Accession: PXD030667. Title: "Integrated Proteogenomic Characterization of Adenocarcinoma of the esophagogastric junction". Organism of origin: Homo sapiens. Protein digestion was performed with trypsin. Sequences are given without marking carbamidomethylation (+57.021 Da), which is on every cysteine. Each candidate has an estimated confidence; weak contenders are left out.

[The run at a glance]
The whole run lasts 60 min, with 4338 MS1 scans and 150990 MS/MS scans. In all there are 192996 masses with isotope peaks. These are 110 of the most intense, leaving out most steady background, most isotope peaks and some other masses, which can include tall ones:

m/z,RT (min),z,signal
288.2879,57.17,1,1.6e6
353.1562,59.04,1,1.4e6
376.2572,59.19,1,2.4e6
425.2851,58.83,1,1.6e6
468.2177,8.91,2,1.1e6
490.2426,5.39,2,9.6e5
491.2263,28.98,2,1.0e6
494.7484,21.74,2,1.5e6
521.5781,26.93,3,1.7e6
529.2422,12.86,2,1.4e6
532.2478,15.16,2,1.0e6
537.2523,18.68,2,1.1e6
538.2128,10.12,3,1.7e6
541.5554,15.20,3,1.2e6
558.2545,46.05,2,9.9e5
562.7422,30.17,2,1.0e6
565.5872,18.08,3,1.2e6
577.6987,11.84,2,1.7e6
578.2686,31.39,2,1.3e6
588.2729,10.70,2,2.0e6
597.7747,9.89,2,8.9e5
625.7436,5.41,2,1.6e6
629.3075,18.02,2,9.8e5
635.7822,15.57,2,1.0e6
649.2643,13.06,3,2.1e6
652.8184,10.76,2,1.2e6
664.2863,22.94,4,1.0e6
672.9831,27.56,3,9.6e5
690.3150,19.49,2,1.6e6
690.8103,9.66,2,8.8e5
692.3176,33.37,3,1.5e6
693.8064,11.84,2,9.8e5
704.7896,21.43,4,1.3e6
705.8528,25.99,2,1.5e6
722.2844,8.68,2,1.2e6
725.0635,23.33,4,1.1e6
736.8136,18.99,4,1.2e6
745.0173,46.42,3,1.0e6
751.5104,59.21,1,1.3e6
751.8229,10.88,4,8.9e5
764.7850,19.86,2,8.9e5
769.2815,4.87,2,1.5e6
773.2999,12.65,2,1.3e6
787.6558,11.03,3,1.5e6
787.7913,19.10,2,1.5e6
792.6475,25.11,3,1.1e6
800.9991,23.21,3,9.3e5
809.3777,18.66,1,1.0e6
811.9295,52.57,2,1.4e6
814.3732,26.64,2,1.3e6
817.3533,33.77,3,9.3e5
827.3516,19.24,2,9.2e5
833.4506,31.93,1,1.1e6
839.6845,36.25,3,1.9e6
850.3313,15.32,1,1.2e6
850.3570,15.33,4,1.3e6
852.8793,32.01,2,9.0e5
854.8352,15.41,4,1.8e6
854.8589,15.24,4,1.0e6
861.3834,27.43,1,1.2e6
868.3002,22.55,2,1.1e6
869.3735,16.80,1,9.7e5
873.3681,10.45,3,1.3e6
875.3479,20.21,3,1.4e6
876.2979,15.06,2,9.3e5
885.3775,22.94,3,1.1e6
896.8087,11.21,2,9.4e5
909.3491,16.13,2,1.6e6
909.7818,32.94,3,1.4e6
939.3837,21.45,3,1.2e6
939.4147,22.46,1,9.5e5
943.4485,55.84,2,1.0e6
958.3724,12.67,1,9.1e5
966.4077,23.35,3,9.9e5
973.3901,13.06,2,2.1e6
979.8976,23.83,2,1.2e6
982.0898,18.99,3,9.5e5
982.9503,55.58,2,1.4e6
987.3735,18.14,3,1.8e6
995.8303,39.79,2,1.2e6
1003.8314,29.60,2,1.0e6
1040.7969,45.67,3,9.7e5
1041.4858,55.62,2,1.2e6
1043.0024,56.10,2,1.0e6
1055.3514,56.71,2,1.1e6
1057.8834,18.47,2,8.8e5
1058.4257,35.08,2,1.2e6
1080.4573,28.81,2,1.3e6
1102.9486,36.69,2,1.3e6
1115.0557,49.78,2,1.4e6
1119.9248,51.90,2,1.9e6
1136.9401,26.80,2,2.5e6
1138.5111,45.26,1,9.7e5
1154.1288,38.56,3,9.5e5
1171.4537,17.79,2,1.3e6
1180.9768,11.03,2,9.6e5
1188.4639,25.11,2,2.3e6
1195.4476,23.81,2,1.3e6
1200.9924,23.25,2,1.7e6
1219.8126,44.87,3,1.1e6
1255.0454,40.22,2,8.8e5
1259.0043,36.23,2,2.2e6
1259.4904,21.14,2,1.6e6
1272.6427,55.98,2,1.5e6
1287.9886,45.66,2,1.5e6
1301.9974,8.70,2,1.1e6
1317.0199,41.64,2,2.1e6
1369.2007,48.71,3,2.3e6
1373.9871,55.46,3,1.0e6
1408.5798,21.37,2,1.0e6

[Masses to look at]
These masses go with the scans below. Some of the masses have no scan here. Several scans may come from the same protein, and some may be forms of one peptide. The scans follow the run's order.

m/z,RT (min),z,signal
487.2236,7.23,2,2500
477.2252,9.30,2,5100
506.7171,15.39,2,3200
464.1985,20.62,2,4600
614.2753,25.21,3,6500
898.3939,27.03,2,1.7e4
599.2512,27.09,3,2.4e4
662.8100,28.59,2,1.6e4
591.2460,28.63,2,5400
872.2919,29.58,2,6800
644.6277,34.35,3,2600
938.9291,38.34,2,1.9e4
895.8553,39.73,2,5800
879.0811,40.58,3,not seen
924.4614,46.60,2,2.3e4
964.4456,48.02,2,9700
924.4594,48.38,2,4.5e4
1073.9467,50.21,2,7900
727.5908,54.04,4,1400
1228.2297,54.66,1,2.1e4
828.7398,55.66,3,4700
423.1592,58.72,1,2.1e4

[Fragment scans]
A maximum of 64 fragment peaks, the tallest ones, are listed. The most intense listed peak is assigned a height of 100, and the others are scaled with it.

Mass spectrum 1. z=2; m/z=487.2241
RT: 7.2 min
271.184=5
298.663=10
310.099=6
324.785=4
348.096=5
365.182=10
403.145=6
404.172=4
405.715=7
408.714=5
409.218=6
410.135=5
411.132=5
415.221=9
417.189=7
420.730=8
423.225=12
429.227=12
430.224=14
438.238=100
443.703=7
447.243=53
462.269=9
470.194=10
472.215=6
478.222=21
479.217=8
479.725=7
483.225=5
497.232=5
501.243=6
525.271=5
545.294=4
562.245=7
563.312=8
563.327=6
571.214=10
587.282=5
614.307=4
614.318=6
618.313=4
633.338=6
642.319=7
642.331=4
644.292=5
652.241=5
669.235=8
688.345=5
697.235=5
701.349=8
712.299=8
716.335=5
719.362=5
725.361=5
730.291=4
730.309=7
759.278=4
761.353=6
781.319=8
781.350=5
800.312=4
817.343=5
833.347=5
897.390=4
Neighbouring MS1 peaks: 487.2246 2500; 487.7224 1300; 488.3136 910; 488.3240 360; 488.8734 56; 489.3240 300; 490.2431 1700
Best candidate: SRS(+79.97)TSSLR (0.80); SRST(+79.97)SSLR (0.10); SRSTS(+79.97)SLR (0.05)
Same sequence; the site is what is uncertain.
Protein: Isoform 9 of 3',5'-cyclic-AMP phosphodiesterase 4D (PDE4D, Q08499-10)
Annotation (first sequence):
438.238 precursor-H3PO4²⁺
478.222 precursor-H2O²⁺
462.269 y4
669.235 b6-NH3
781.319 b7-H2O
701.349 b7-H3PO4
563.312 y5
712.299 y6-H2O
730.309 y6
443.703 y7²⁺
501.243 b5-H3PO4
411.132 b3
545.294 y5-H2O

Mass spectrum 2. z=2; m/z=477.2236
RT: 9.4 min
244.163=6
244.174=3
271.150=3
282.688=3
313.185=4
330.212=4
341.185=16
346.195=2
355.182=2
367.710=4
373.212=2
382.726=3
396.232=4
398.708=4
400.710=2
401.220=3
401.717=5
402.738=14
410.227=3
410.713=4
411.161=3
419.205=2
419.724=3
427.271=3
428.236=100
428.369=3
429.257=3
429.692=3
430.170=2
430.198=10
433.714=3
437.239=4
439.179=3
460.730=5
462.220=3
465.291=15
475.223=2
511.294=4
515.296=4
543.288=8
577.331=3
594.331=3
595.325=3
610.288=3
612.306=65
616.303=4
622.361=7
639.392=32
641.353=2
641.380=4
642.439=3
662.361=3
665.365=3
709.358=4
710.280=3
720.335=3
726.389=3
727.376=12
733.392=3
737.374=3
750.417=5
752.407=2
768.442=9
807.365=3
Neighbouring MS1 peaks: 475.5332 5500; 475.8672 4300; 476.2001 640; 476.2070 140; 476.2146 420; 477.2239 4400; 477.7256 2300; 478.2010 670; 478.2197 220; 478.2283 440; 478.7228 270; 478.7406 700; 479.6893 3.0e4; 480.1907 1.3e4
Best candidate: SEGRIS(+79.97)PK (0.99)
Protein: Frizzled-6 (FZD6, O60353)
Annotation:
428.236 precursor-H3PO4²⁺
612.306 b6-H3PO4
639.392 y6-H3PO4
430.198 b4
768.442 y7-H3PO4
543.288 b5
244.163 y2
709.358 b7-H3PO4
313.185 y3-H3PO4
720.335 y6-NH3
710.280 b6
737.374 y6
411.161 y3
433.714 y7²⁺
355.182 b7-H3PO4²⁺

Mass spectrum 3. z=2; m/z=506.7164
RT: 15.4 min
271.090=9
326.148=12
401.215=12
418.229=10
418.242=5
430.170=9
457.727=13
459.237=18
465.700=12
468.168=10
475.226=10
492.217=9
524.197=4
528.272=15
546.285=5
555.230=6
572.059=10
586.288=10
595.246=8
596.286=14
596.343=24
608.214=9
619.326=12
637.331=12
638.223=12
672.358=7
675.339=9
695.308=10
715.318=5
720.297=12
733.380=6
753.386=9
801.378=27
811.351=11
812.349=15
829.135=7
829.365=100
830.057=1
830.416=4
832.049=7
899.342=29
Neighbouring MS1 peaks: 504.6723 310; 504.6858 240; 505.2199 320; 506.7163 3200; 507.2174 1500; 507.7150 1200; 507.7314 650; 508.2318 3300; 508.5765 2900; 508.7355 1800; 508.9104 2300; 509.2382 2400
Best candidate: LS(+79.97)GEQVDGK (0.98)
Protein: Frizzled-6 (FZD6, O60353)
Annotation:
899.342 y8
801.378 y8-H3PO4
528.272 y5-H2O
457.727 precursor-H3PO4²⁺
418.229 y4
675.339 y6
715.318 y7-NH3
546.285 y5

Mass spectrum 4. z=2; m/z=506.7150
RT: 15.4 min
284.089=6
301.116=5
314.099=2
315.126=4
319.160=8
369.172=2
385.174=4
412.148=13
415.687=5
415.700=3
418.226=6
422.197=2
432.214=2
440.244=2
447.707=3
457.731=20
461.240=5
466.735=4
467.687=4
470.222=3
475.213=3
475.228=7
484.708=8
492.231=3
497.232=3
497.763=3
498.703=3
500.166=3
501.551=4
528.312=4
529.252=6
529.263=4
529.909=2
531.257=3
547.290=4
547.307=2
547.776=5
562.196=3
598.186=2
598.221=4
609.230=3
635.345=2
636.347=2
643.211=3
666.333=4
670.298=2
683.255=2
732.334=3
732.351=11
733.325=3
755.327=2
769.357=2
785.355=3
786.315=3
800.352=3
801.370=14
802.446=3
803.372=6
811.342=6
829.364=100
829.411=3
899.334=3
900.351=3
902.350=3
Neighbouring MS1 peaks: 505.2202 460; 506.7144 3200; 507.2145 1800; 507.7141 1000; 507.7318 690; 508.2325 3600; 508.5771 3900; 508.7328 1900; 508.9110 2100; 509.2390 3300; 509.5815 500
Best candidate: LS(+79.97)GEQVDGK (0.99)
Protein: Frizzled-6 (FZD6, O60353)
Annotation:
457.731 precursor-H3PO4²⁺
801.370 y8-H3PO4
732.351 y7
319.160 y3
418.226 y4
529.263 y5-NH3
497.232 b5-H3PO4
899.334 y8
369.172 b4-H3PO4

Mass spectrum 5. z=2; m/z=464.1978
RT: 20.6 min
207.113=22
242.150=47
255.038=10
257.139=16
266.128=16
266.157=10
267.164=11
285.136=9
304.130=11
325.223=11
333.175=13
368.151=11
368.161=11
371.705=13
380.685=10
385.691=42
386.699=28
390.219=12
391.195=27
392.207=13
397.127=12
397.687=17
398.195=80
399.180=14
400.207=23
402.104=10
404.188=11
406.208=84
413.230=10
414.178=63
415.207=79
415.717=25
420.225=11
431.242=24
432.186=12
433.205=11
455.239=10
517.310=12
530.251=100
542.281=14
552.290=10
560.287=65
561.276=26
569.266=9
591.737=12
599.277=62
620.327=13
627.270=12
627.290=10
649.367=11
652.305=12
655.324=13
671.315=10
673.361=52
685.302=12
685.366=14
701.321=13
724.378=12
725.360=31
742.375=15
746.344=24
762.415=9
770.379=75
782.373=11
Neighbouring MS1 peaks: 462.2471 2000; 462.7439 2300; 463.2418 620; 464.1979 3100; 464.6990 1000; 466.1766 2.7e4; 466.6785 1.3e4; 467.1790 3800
Best candidate: SS(+79.97)LEFHK (0.55); S(+79.97)SLEFHK (0.35)
Same sequence; the site is what is uncertain.
Protein: XIAP-associated factor 1 (XAF1, Q6GPH4)
Annotation (first sequence):
415.207 precursor-H3PO4²⁺
560.287 y4
673.361 y5
431.242 y3
742.375 y6-H3PO4
399.180 b4-H3PO4
542.281 y4-H2O
371.705 y6-H3PO4²⁺
413.230 y3-H2O
255.038 b2

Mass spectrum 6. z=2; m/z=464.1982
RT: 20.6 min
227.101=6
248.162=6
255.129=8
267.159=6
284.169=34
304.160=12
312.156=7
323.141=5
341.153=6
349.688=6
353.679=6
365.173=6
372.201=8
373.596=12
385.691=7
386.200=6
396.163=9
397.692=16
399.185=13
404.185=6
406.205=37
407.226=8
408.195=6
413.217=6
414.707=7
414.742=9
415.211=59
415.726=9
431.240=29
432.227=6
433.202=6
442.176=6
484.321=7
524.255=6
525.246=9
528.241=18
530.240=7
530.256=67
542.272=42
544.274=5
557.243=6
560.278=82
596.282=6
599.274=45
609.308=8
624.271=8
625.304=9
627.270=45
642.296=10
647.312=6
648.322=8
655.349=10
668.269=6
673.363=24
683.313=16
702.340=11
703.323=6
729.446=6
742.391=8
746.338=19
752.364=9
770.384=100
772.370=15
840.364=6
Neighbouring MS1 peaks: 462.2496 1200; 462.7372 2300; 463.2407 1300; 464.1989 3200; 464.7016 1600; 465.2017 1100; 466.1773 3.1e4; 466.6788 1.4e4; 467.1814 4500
Best candidate: S(+79.97)SLEFHK (0.55); SS(+79.97)LEFHK (0.40)
Same sequence; the site is what is uncertain.
Protein: XIAP-associated factor 1 (XAF1, Q6GPH4)
Annotation (first sequence):
560.278 y4
415.211 precursor-H3PO4²⁺
542.272 y4-H2O
284.169 y2
431.240 y3
673.363 y5
683.313 b6-H3PO4
399.185 b4-H3PO4
655.349 y5-H2O
742.391 y6-H2O

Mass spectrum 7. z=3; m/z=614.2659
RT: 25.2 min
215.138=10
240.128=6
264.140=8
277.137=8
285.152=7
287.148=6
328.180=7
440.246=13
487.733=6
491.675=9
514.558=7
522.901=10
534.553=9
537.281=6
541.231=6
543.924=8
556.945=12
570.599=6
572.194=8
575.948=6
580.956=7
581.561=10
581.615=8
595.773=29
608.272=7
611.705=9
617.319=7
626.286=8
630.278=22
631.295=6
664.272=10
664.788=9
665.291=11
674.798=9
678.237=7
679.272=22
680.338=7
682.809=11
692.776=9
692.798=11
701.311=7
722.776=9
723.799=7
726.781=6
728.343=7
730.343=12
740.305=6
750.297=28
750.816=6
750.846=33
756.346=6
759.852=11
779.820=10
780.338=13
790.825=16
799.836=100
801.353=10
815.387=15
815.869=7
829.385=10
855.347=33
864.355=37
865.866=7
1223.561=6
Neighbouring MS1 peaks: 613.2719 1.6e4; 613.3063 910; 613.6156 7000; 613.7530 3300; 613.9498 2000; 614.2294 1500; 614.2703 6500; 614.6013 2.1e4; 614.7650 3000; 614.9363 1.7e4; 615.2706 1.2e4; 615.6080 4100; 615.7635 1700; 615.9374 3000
Best candidate: none found

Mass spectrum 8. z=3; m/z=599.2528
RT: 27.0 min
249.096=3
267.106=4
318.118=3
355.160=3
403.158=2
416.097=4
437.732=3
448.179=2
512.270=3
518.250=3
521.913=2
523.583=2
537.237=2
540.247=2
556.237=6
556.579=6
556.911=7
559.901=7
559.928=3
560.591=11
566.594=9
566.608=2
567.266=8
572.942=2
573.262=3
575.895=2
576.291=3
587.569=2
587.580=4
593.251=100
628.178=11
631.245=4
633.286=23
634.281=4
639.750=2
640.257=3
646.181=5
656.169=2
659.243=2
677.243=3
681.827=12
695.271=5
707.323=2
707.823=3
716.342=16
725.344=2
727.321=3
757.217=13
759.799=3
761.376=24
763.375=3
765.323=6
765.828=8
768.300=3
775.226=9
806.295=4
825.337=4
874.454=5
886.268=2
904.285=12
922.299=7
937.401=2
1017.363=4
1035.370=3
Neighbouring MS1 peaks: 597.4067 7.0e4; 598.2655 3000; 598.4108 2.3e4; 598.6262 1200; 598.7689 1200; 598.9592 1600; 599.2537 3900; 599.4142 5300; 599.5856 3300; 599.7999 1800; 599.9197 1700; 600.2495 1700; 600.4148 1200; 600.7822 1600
Best candidate: EHS(+79.97)PDEFIKDEQNK (0.99)
Protein: N-myc-interactor (NMI, Q13287)
Annotation:
593.251 precursor-H2O³⁺
761.376 y6
633.286 y5
716.342 y12-H3PO4²⁺
757.217 b6-H2O
904.285 b7-H2O
681.827 y11²⁺
628.178 b5-H2O
775.226 b6
566.594 precursor-H3PO4³⁺
765.828 y12²⁺ iso1
567.266 y9-NH3²⁺
922.299 b7
765.323 y12²⁺
556.237 y13³⁺
874.454 y7
695.271 b11-H2O²⁺
646.181 b5
1017.363 b8-H2O
416.097 b3-H2O
825.337 b13²⁺
267.106 b2
631.245 b10-NH3²⁺
249.096 b2-H2O
677.243 b6-H3PO4
768.300 b12²⁺
518.250 y4
640.257 b10²⁺ iso1
759.799 b12-NH3²⁺
437.732 y7²⁺
1035.370 b8
639.750 b10²⁺
937.401 b8-H3PO4

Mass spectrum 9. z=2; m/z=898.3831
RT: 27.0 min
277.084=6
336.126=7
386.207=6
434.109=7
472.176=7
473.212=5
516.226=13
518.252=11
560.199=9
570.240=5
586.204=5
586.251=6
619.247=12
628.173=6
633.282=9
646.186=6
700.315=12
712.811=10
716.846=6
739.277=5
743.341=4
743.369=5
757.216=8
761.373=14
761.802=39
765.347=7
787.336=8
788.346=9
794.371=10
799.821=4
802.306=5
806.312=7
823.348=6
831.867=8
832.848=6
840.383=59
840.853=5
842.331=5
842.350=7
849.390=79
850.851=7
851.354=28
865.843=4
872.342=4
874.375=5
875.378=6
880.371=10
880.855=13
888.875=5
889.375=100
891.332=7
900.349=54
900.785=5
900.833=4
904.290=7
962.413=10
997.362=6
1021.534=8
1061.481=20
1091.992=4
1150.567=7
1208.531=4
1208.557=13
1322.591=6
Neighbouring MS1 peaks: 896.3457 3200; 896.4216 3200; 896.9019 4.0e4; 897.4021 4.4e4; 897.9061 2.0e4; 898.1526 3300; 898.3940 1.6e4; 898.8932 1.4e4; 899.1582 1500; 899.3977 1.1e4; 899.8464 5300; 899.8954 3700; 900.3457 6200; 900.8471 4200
The same neutral mass as scan 8, at another charge and at about the same time. Shared peaks include scan 8's b5, y4, y5 and y6.
Best candidate: EHS(+79.97)PDEFIKDEQNK (0.90)
Protein: N-myc-interactor (NMI, Q13287)
Annotation:
889.375 precursor-H2O²⁺
849.390 precursor-H3PO4²⁺
761.373 y6
518.252 y4
633.282 y5
757.216 b6-H2O
1021.534 y8
434.109 b3
336.126 b3-H3PO4
1150.567 y9
904.290 b7-H2O
646.186 b5
628.173 b5-H2O
743.369 y6-H2O

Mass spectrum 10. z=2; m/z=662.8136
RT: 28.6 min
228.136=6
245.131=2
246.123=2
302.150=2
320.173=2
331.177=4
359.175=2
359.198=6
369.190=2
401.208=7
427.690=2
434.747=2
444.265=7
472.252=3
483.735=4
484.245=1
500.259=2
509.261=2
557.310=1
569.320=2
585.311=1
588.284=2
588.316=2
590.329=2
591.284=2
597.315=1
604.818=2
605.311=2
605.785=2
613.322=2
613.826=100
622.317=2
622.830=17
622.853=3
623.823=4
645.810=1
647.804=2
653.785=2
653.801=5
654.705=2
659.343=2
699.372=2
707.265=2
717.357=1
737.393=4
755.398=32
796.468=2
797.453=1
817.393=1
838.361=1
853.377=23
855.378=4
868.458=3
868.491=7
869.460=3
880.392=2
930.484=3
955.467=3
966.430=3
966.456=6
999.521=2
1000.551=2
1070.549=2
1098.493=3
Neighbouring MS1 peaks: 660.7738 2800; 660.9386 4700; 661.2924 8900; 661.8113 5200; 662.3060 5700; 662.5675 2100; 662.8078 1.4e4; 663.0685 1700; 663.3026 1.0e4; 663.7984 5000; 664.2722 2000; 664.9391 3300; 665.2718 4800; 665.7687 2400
Best candidate: GGIMLPEKS(+79.97)QGK (0.99)
Protein: 10 kDa heat shock protein, mitochondrial (HSPE1, P61604)
Annotation:
613.826 precursor-H3PO4²⁺
755.398 y7-H3PO4
853.377 y7
444.265 a5
401.208 y4-H3PO4
868.491 y8-H3PO4
228.136 b3
966.456 y8
331.177 a4
483.735 y8²⁺
472.252 b5
434.747 y8-H3PO4²⁺
500.259 y9-H3PO4²⁺
359.175 b4
569.320 b6
999.521 y9-H3PO4
302.150 int(GIM)
245.131 int(IM)
585.311 y11-H3PO4²⁺

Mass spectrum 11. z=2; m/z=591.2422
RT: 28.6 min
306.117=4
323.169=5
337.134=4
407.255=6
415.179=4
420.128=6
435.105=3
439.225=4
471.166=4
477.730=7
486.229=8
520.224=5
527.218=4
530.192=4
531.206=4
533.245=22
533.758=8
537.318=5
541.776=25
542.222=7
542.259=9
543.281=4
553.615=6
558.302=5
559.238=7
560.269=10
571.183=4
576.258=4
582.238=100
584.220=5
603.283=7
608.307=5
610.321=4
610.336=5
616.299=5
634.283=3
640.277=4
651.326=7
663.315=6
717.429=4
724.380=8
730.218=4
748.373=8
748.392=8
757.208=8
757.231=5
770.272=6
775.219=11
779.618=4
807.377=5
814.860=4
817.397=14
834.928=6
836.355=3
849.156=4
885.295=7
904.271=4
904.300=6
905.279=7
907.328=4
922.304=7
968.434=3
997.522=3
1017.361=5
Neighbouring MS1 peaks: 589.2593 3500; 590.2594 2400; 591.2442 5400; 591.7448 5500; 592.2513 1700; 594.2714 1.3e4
Best candidate: EHS(+79.97)PDEFIK (0.99)
Protein: N-myc-interactor (NMI, Q13287)
Annotation:
582.238 precursor-H2O²⁺
817.397 y7-H3PO4
775.219 b6
542.259 precursor-H3PO4²⁺
757.208 b6-H2O
748.392 y6
477.730 y8-H3PO4²⁺
922.304 b7
651.326 y5
904.300 b7-H2O
1017.361 b8-H2O

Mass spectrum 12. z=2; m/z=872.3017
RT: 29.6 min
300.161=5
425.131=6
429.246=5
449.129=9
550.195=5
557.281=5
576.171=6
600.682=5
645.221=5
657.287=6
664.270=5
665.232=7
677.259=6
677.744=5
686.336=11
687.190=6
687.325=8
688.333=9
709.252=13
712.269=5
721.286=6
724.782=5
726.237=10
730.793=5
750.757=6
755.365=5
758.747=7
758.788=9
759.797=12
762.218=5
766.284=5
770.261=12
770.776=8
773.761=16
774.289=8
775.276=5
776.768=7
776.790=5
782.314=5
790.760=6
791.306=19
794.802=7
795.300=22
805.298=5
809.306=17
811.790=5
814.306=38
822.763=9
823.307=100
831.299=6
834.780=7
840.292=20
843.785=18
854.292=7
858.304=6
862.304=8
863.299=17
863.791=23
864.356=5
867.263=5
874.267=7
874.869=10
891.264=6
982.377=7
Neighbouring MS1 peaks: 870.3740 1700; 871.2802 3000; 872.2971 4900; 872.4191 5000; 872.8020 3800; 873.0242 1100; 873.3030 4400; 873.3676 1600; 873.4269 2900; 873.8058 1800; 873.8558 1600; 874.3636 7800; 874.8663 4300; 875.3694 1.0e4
Best candidate: unknown

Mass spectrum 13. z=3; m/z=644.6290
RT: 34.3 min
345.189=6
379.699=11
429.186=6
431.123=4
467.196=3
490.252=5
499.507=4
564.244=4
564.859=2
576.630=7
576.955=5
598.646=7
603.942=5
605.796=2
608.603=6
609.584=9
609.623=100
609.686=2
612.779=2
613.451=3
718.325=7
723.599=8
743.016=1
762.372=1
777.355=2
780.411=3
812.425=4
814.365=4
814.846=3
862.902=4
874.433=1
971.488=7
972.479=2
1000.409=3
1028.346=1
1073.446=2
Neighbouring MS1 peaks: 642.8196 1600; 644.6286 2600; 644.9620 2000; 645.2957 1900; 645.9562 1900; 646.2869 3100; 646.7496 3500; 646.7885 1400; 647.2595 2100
Best candidate: no peptide assigned

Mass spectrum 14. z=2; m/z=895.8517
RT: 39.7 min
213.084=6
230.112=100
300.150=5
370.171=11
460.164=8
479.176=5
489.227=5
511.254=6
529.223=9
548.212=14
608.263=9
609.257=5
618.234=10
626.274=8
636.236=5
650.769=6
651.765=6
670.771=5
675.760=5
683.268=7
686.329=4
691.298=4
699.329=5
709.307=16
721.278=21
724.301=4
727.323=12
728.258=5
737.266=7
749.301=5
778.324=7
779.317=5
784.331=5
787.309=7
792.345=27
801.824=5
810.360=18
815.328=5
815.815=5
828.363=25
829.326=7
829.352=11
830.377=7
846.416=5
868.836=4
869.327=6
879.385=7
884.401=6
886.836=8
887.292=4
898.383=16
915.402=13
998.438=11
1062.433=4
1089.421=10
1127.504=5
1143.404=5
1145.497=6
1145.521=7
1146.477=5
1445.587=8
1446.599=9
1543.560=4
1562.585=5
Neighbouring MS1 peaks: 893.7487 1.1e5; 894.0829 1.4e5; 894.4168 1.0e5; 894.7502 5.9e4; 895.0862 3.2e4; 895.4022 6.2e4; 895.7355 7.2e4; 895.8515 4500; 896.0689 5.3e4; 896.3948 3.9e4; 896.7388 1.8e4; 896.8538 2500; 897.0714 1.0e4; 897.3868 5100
Best candidate: EGLGPGDTTST(+79.97)FCGTPN (0.75); EGLGPGDTTS(+79.97)TFCGTPN (0.10); EGLGPGDTTSTFCGT(+79.97)PN (0.10)
Same sequence; the site is what is uncertain.
Protein: Protein kinase C zeta type (PRKCZ, Q05513)
Annotation (first sequence):
230.112 y2
828.363 b9
810.360 b9-H2O
709.307 b8-H2O
548.212 y5
915.402 b10
727.323 b8
370.171 y4-H2O
998.438 b11-H3PO4
608.263 b7-H2O
886.836 precursor-H2O²⁺
626.274 b7
778.324 y7-H3PO4
213.084 y2-NH3
1145.497 b12-H3PO4
511.254 b6
699.329 a8
300.150 b3
1543.560 b15-H2O

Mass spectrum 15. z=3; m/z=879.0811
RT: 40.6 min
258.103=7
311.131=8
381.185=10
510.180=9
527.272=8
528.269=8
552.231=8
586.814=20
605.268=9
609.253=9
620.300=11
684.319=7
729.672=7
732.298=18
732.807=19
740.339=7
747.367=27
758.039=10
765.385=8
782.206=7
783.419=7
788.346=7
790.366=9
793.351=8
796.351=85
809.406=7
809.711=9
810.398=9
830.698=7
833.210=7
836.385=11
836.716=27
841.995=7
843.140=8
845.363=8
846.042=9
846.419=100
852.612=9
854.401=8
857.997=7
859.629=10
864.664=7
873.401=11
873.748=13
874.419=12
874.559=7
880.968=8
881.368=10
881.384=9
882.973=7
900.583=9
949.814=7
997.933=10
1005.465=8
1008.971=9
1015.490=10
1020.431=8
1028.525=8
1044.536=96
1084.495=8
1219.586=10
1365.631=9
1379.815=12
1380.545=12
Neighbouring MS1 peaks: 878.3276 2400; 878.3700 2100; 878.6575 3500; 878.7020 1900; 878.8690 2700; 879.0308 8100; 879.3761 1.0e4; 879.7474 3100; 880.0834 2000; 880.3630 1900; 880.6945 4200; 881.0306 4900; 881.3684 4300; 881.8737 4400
Best candidate: KHDS(+79.97)IKDDSEDLKPVIDGMDGIK (0.30); KHDSIKDDS(+79.97)EDLKPVIDGMDGIK (0.30)
Same sequence; the site is what is uncertain.
Protein: Protein kinase C zeta type (PRKCZ, Q05513), if the peptide is right
Annotation (first sequence):
846.419 precursor-H3PO4³⁺
1044.536 y10
796.351 b13²⁺
747.367 b13-H3PO4²⁺
586.814 y11²⁺
732.298 b12²⁺
873.401 precursor-NH3³⁺
620.300 y6
381.185 b3
1365.631 b12-H3PO4
609.253 b10-H2O²⁺
765.385 y14²⁺

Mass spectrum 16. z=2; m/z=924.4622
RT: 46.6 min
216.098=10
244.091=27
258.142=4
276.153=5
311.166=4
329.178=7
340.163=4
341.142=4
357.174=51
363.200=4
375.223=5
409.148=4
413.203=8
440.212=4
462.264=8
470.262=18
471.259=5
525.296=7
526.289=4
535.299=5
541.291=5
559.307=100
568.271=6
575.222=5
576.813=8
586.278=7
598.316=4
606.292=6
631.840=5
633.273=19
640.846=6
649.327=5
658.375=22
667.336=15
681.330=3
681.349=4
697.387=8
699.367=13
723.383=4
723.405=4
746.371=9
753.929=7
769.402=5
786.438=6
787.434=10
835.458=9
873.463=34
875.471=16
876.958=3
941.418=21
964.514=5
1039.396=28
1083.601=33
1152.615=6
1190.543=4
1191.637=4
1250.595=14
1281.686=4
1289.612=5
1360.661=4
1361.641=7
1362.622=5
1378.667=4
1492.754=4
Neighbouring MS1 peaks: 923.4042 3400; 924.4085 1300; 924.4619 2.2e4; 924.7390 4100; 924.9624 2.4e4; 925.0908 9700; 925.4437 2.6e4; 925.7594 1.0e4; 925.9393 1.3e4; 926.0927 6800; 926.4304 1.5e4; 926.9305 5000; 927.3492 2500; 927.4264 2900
Best candidate: NEIIQS(+79.97)PISQVPSVEK (0.99)
Protein: Zinc finger FYVE domain-containing protein 16 (ZFYVE16, Q7Z3T8)
Annotation:
559.307 y5
357.174 b3
873.463 y8
1083.601 y10
244.091 b2
658.375 y6
470.262 b4
875.471 precursor-H3PO4²⁺
667.336 b6-H3PO4
1250.595 y11
216.098 a2
746.371 y13²⁺
576.813 y11-H3PO4²⁺
413.203 int(PSVE)
697.387 y13-H3PO4²⁺
1361.641 y12-NH3
329.178 a3
753.929 y14-H3PO4²⁺
640.846 y12-H3PO4²⁺
786.438 y7
1152.615 y11-H3PO4
276.153 y2
541.291 y5-H2O
375.223 y3
769.402 y7-NH3
964.514 b9-H3PO4
1289.612 b11
1190.543 b10
1378.667 y12
258.142 y2-H2O
1191.637 b11-H3PO4
1360.661 y12-H2O
409.148 int(IQS(+79.97))
598.316 b5
681.330 y12-NH3²⁺

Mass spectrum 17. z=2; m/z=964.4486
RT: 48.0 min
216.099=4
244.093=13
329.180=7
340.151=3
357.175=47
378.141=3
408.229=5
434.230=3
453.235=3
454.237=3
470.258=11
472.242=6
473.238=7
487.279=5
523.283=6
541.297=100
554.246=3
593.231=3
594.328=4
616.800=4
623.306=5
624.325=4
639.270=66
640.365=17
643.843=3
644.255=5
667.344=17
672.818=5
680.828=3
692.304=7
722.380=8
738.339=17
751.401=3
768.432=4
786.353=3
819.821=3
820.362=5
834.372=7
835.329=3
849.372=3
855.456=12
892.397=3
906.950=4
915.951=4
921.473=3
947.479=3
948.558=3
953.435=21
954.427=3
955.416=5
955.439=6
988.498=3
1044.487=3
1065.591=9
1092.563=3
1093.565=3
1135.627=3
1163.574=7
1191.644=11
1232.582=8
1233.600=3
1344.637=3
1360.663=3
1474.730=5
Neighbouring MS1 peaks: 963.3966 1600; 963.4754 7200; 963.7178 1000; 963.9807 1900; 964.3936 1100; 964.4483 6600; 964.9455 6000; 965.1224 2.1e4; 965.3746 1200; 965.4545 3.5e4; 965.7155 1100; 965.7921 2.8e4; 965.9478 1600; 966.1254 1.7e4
Relative to scan 16, the neutral mass is about 79.97 Da heavier. Recurring here: that scan's b2, b3 and b4. Shifted by that mass, divided by the ion's charge: that scan's y5 to 639.270, y6 to 738.339, y8 to 953.435, y10 to 1163.574, y13²⁺ to 786.353.
Best candidate: NEIIQS(+79.97)PISQVPS(+79.97)VEK (0.99)
Protein: Zinc finger FYVE domain-containing protein 16 (ZFYVE16, Q7Z3T8)
Annotation:
541.297 y5-H3PO4
639.270 y5
357.175 b3
953.435 y8
667.344 b6-H3PO4
738.339 y6
640.365 y6-H3PO4
244.093 b2
855.456 y8-H3PO4
470.258 b4
1191.644 b11-H3PO4
1065.591 y10-H3PO4
1232.582 y11-H3PO4
1163.574 y10
329.180 a3
834.372 y14-NH3²⁺
955.439 precursor-H2O²⁺
768.432 y7-H3PO4
616.800 y11-H3PO4²⁺
216.099 a2
1360.663 y12-H3PO4
340.151 b3-NH3
849.372 y7-NH3
1093.565 b10-H3PO4 iso1
1044.487 b9-H2O
680.828 y12-H3PO4²⁺
378.141 int(S(+79.97)PI)
786.353 y13²⁺
453.235 b4-NH3
1092.563 b10-H3PO4

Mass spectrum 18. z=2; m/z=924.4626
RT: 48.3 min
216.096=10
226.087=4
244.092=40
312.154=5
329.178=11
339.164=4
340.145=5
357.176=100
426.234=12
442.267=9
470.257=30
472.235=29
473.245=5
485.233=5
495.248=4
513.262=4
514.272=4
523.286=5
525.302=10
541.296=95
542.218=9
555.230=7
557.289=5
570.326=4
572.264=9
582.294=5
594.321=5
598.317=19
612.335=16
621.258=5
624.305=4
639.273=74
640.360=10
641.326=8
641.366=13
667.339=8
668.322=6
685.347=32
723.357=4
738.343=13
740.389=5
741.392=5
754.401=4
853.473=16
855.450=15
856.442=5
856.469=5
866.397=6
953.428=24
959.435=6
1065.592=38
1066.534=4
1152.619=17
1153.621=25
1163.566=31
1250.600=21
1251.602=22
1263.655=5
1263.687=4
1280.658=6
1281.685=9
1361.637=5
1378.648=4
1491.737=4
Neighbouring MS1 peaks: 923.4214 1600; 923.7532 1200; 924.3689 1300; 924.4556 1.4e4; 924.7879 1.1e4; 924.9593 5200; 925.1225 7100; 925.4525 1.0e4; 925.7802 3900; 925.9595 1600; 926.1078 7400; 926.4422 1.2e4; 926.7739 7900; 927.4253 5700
Same precursor as scan 16, but 2 min later. A modification may sit on another residue here, which would move the fragments between the two sites. The peaks in common include scan 16's b2, b3, b4, b5, y11 and y12.
Best candidate: NEIIQSPISQVPS(+79.97)VEK (0.99)
Protein: Zinc finger FYVE domain-containing protein 16 (ZFYVE16, Q7Z3T8)
Annotation:
357.176 b3
541.296 y5-H3PO4
639.273 y5
244.092 b2
1065.592 y10-H3PO4
685.347 b6
1163.566 y10
470.257 b4
953.428 y8
1251.602 y11 iso1
1250.600 y11
598.317 b5
1152.619 y11-H3PO4
855.450 y8-H3PO4
738.343 y6
426.234 int(IQSP)
329.178 a3
216.096 a2
640.360 y6-H3PO4
525.302 int(PISQV)
542.218 y4
442.267 a4
667.339 b6-H2O
866.397 y7
668.322 b6-NH3
621.258 y5-H2O
340.145 b3-NH3
582.294 y10²⁺
1361.637 y12-NH3
1378.648 y12
570.326 a5
339.164 b3-H2O
1491.737 y13

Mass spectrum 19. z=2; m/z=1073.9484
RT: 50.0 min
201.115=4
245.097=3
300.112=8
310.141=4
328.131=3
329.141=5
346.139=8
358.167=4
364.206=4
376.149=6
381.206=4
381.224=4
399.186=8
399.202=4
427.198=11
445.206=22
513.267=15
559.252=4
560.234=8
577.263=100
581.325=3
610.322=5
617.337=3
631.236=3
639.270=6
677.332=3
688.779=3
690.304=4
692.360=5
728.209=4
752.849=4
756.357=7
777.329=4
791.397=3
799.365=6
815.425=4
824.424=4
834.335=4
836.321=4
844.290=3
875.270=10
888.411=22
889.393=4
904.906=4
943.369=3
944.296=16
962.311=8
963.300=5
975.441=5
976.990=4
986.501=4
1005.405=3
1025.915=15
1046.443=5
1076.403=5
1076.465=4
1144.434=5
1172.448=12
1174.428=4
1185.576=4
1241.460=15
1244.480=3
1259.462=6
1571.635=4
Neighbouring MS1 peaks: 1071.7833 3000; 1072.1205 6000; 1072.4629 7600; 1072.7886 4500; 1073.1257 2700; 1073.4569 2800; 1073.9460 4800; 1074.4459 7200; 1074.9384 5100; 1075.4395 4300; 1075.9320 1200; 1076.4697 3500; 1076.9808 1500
Best candidate: RCS(+79.97)EDFSPLSPDVPM(+15.99)TVN (0.85)
Protein: Zinc finger FYVE domain-containing protein 16 (ZFYVE16, Q7Z3T8)
Annotation:
577.263 y5
888.411 y8
445.206 int(VPM(+15.99)T)
944.296 b7-H2O
1241.460 b10-H2O
513.267 y5-CH4SO
1172.448 b9
875.270 b6
346.139 int(PM(+15.99)T)
399.186 int(SPDV)
300.112 b2-NH3
560.234 y5-NH3
962.311 b7
1259.462 b10
975.441 y9
1185.576 y11
728.209 b5
559.252 y5-H2O
834.335 b14²⁺
245.097 int(PM(+15.99))
328.131 int(PM(+15.99)T-H2O)

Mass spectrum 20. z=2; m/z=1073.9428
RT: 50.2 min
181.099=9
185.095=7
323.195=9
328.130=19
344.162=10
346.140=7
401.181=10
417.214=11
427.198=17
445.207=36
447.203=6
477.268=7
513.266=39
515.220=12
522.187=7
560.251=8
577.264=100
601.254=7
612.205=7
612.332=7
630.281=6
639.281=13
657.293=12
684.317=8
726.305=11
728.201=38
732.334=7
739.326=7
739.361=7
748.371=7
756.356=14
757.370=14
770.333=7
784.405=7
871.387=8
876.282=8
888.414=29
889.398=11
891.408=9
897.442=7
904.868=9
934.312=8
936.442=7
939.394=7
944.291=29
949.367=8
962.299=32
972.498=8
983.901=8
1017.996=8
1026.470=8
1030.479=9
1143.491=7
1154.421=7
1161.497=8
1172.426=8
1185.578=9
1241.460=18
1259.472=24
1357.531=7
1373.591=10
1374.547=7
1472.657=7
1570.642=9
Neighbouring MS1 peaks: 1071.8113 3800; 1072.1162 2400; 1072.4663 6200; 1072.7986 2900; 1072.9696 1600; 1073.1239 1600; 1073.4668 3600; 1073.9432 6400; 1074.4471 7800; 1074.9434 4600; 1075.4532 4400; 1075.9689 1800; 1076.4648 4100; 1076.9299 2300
The same precursor as scan 19 and at about the same time. The peaks in common include scan 19's b5, b7, b9, b10, y5, y8 and y11.
Best candidate: RCS(+79.97)EDFSPLSPDVPM(+15.99)TVN (0.85)
Protein: Zinc finger FYVE domain-containing protein 16 (ZFYVE16, Q7Z3T8)
Annotation:
577.264 y5
513.266 y5-CH4SO
728.201 b5
445.207 int(VPM(+15.99)T)
962.299 b7
888.414 y8
944.291 b7-H2O
1259.472 b10
328.130 int(PM(+15.99)T-H2O)
1241.460 b10-H2O
657.293 int(PDVPM(+15.99)T)
1373.591 b12-H3PO4
344.162 int(VPM(+15.99))
1570.642 b13
1185.578 y11
934.312 a7
1161.497 b10-H3PO4
871.387 y8-NH3
1172.426 b9
949.367 b16-H2O²⁺
1472.657 b13-H3PO4
612.332 y6-CH4SO
346.140 int(PM(+15.99)T)
1154.421 b9-H2O

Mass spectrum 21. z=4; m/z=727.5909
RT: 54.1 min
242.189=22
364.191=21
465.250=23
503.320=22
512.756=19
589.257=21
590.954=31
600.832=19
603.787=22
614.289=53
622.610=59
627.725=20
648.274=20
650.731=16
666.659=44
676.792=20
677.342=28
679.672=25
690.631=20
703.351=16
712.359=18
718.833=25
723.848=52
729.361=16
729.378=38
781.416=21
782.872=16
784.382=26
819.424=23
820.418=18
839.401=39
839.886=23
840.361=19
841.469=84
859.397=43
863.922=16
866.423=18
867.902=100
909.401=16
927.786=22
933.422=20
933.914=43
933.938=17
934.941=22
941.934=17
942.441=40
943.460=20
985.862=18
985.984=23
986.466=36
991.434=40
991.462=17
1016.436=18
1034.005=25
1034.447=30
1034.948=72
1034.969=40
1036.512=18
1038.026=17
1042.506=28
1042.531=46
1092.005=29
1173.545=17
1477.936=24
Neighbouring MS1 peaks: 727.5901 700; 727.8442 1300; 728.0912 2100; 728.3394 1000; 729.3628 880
Best candidate: KPICDLISDMGNLVHATNS(+79.97)EEDIKK (0.45); KPICDLISDMGNLVHAT(+79.97)NSEEDIKK (0.25)
Same sequence; the site is what is uncertain.
Protein: Zinc finger FYVE domain-containing protein 16 (ZFYVE16, Q7Z3T8), if the peptide is right
Annotation (first sequence):
867.902 y15²⁺
1034.948 y18²⁺ iso1
622.610 y16³⁺
614.289 b5
1042.531 b9
859.397 y15-NH3²⁺
839.401 y14²⁺
1034.447 y18²⁺
503.320 y4
364.191 b6²⁺
933.422 y16²⁺
512.756 b9-H2O²⁺
1173.545 b10
941.934 y17-H3PO4²⁺
729.361 b13²⁺

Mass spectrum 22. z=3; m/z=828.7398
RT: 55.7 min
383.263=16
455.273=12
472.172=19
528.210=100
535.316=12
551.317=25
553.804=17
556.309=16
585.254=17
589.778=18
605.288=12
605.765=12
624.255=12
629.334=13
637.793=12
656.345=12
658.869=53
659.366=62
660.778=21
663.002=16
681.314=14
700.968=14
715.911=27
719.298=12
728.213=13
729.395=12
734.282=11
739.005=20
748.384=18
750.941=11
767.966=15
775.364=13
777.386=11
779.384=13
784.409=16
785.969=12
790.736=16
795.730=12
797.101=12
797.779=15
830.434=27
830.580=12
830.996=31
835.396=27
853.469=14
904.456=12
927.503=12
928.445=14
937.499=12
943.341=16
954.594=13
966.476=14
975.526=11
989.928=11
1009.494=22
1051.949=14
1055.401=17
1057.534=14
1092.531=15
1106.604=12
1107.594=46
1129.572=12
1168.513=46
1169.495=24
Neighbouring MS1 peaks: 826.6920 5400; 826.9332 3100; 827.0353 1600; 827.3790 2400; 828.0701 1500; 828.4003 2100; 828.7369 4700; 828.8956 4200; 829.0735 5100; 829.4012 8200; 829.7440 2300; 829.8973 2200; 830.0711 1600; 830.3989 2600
Best candidate: RCS(+79.97)QCGILLPLPILNQHQEK (0.60)
Protein: XIAP-associated factor 1 (XAF1, Q6GPH4), if the peptide is right
Annotation:
528.210 b8²⁺
659.366 y11²⁺ iso1
658.869 y11²⁺
1168.513 b9
553.804 y9²⁺
1055.401 b8
681.314 b11-NH3²⁺
1106.604 y9

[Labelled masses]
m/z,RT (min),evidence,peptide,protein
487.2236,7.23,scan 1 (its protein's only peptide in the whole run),SRS(+79.97)TSSLR (site uncertain),PDE4D (rests on one peptide)
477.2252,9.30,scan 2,SEGRIS(+79.97)PK,FZD6
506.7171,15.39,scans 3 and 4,LS(+79.97)GEQVDGK,FZD6
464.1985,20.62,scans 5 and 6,S(+79.97)SLEFHK (site uncertain),XAF1
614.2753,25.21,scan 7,not assigned,-
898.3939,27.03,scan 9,EHS(+79.97)PDEFIKDEQNK,NMI
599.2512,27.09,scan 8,EHS(+79.97)PDEFIKDEQNK,NMI
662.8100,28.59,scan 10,GGIMLPEKS(+79.97)QGK,HSPE1
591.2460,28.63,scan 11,EHS(+79.97)PDEFIK,NMI
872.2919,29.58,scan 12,not assigned,-
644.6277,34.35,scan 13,not assigned,-
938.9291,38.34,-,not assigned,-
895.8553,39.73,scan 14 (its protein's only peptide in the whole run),EGLGPGDTTST(+79.97)FCGTPN (site uncertain),PRKCZ (rests on one peptide)
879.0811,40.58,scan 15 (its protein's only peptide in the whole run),KHDS(+79.97)IKDDSEDLKPVIDGMDGIK (only a guess),"PRKCZ, if the peptide is right (rests on one peptide)"
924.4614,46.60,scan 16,NEIIQS(+79.97)PISQVPSVEK,ZFYVE16
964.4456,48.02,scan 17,NEIIQS(+79.97)PISQVPS(+79.97)VEK,ZFYVE16
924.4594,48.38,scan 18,NEIIQSPISQVPS(+79.97)VEK,ZFYVE16
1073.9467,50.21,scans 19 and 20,RCS(+79.97)EDFSPLSPDVPM(+15.99)TVN,ZFYVE16
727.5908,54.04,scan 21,KPICDLISDMGNLVHATNS(+79.97)EEDIKK (only a guess),"ZFYVE16, if the peptide is right"
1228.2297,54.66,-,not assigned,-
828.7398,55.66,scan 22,RCS(+79.97)QCGILLPLPILNQHQEK (uncertain),"XAF1, if the peptide is right"
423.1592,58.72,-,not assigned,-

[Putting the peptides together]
- Scans 2, 3 and 4: 2 peptides of Frizzled-6 (FZD6, O60353). These scans cover residues 628-636 and 648-655 of its 706 residues.
- Scans 8, 9 and 11: 2 peptides of N-myc-interactor (NMI, Q13287). These scans cover residues 14-27 of its 307 residues.
- Scans 16, 17, 18, 19 and 20: 2 peptides of Zinc finger FYVE domain-containing protein 16 (ZFYVE16, Q7Z3T8). These scans cover residues 894-911 and 934-949 of its 1539 residues. Scan 21 may belong here too.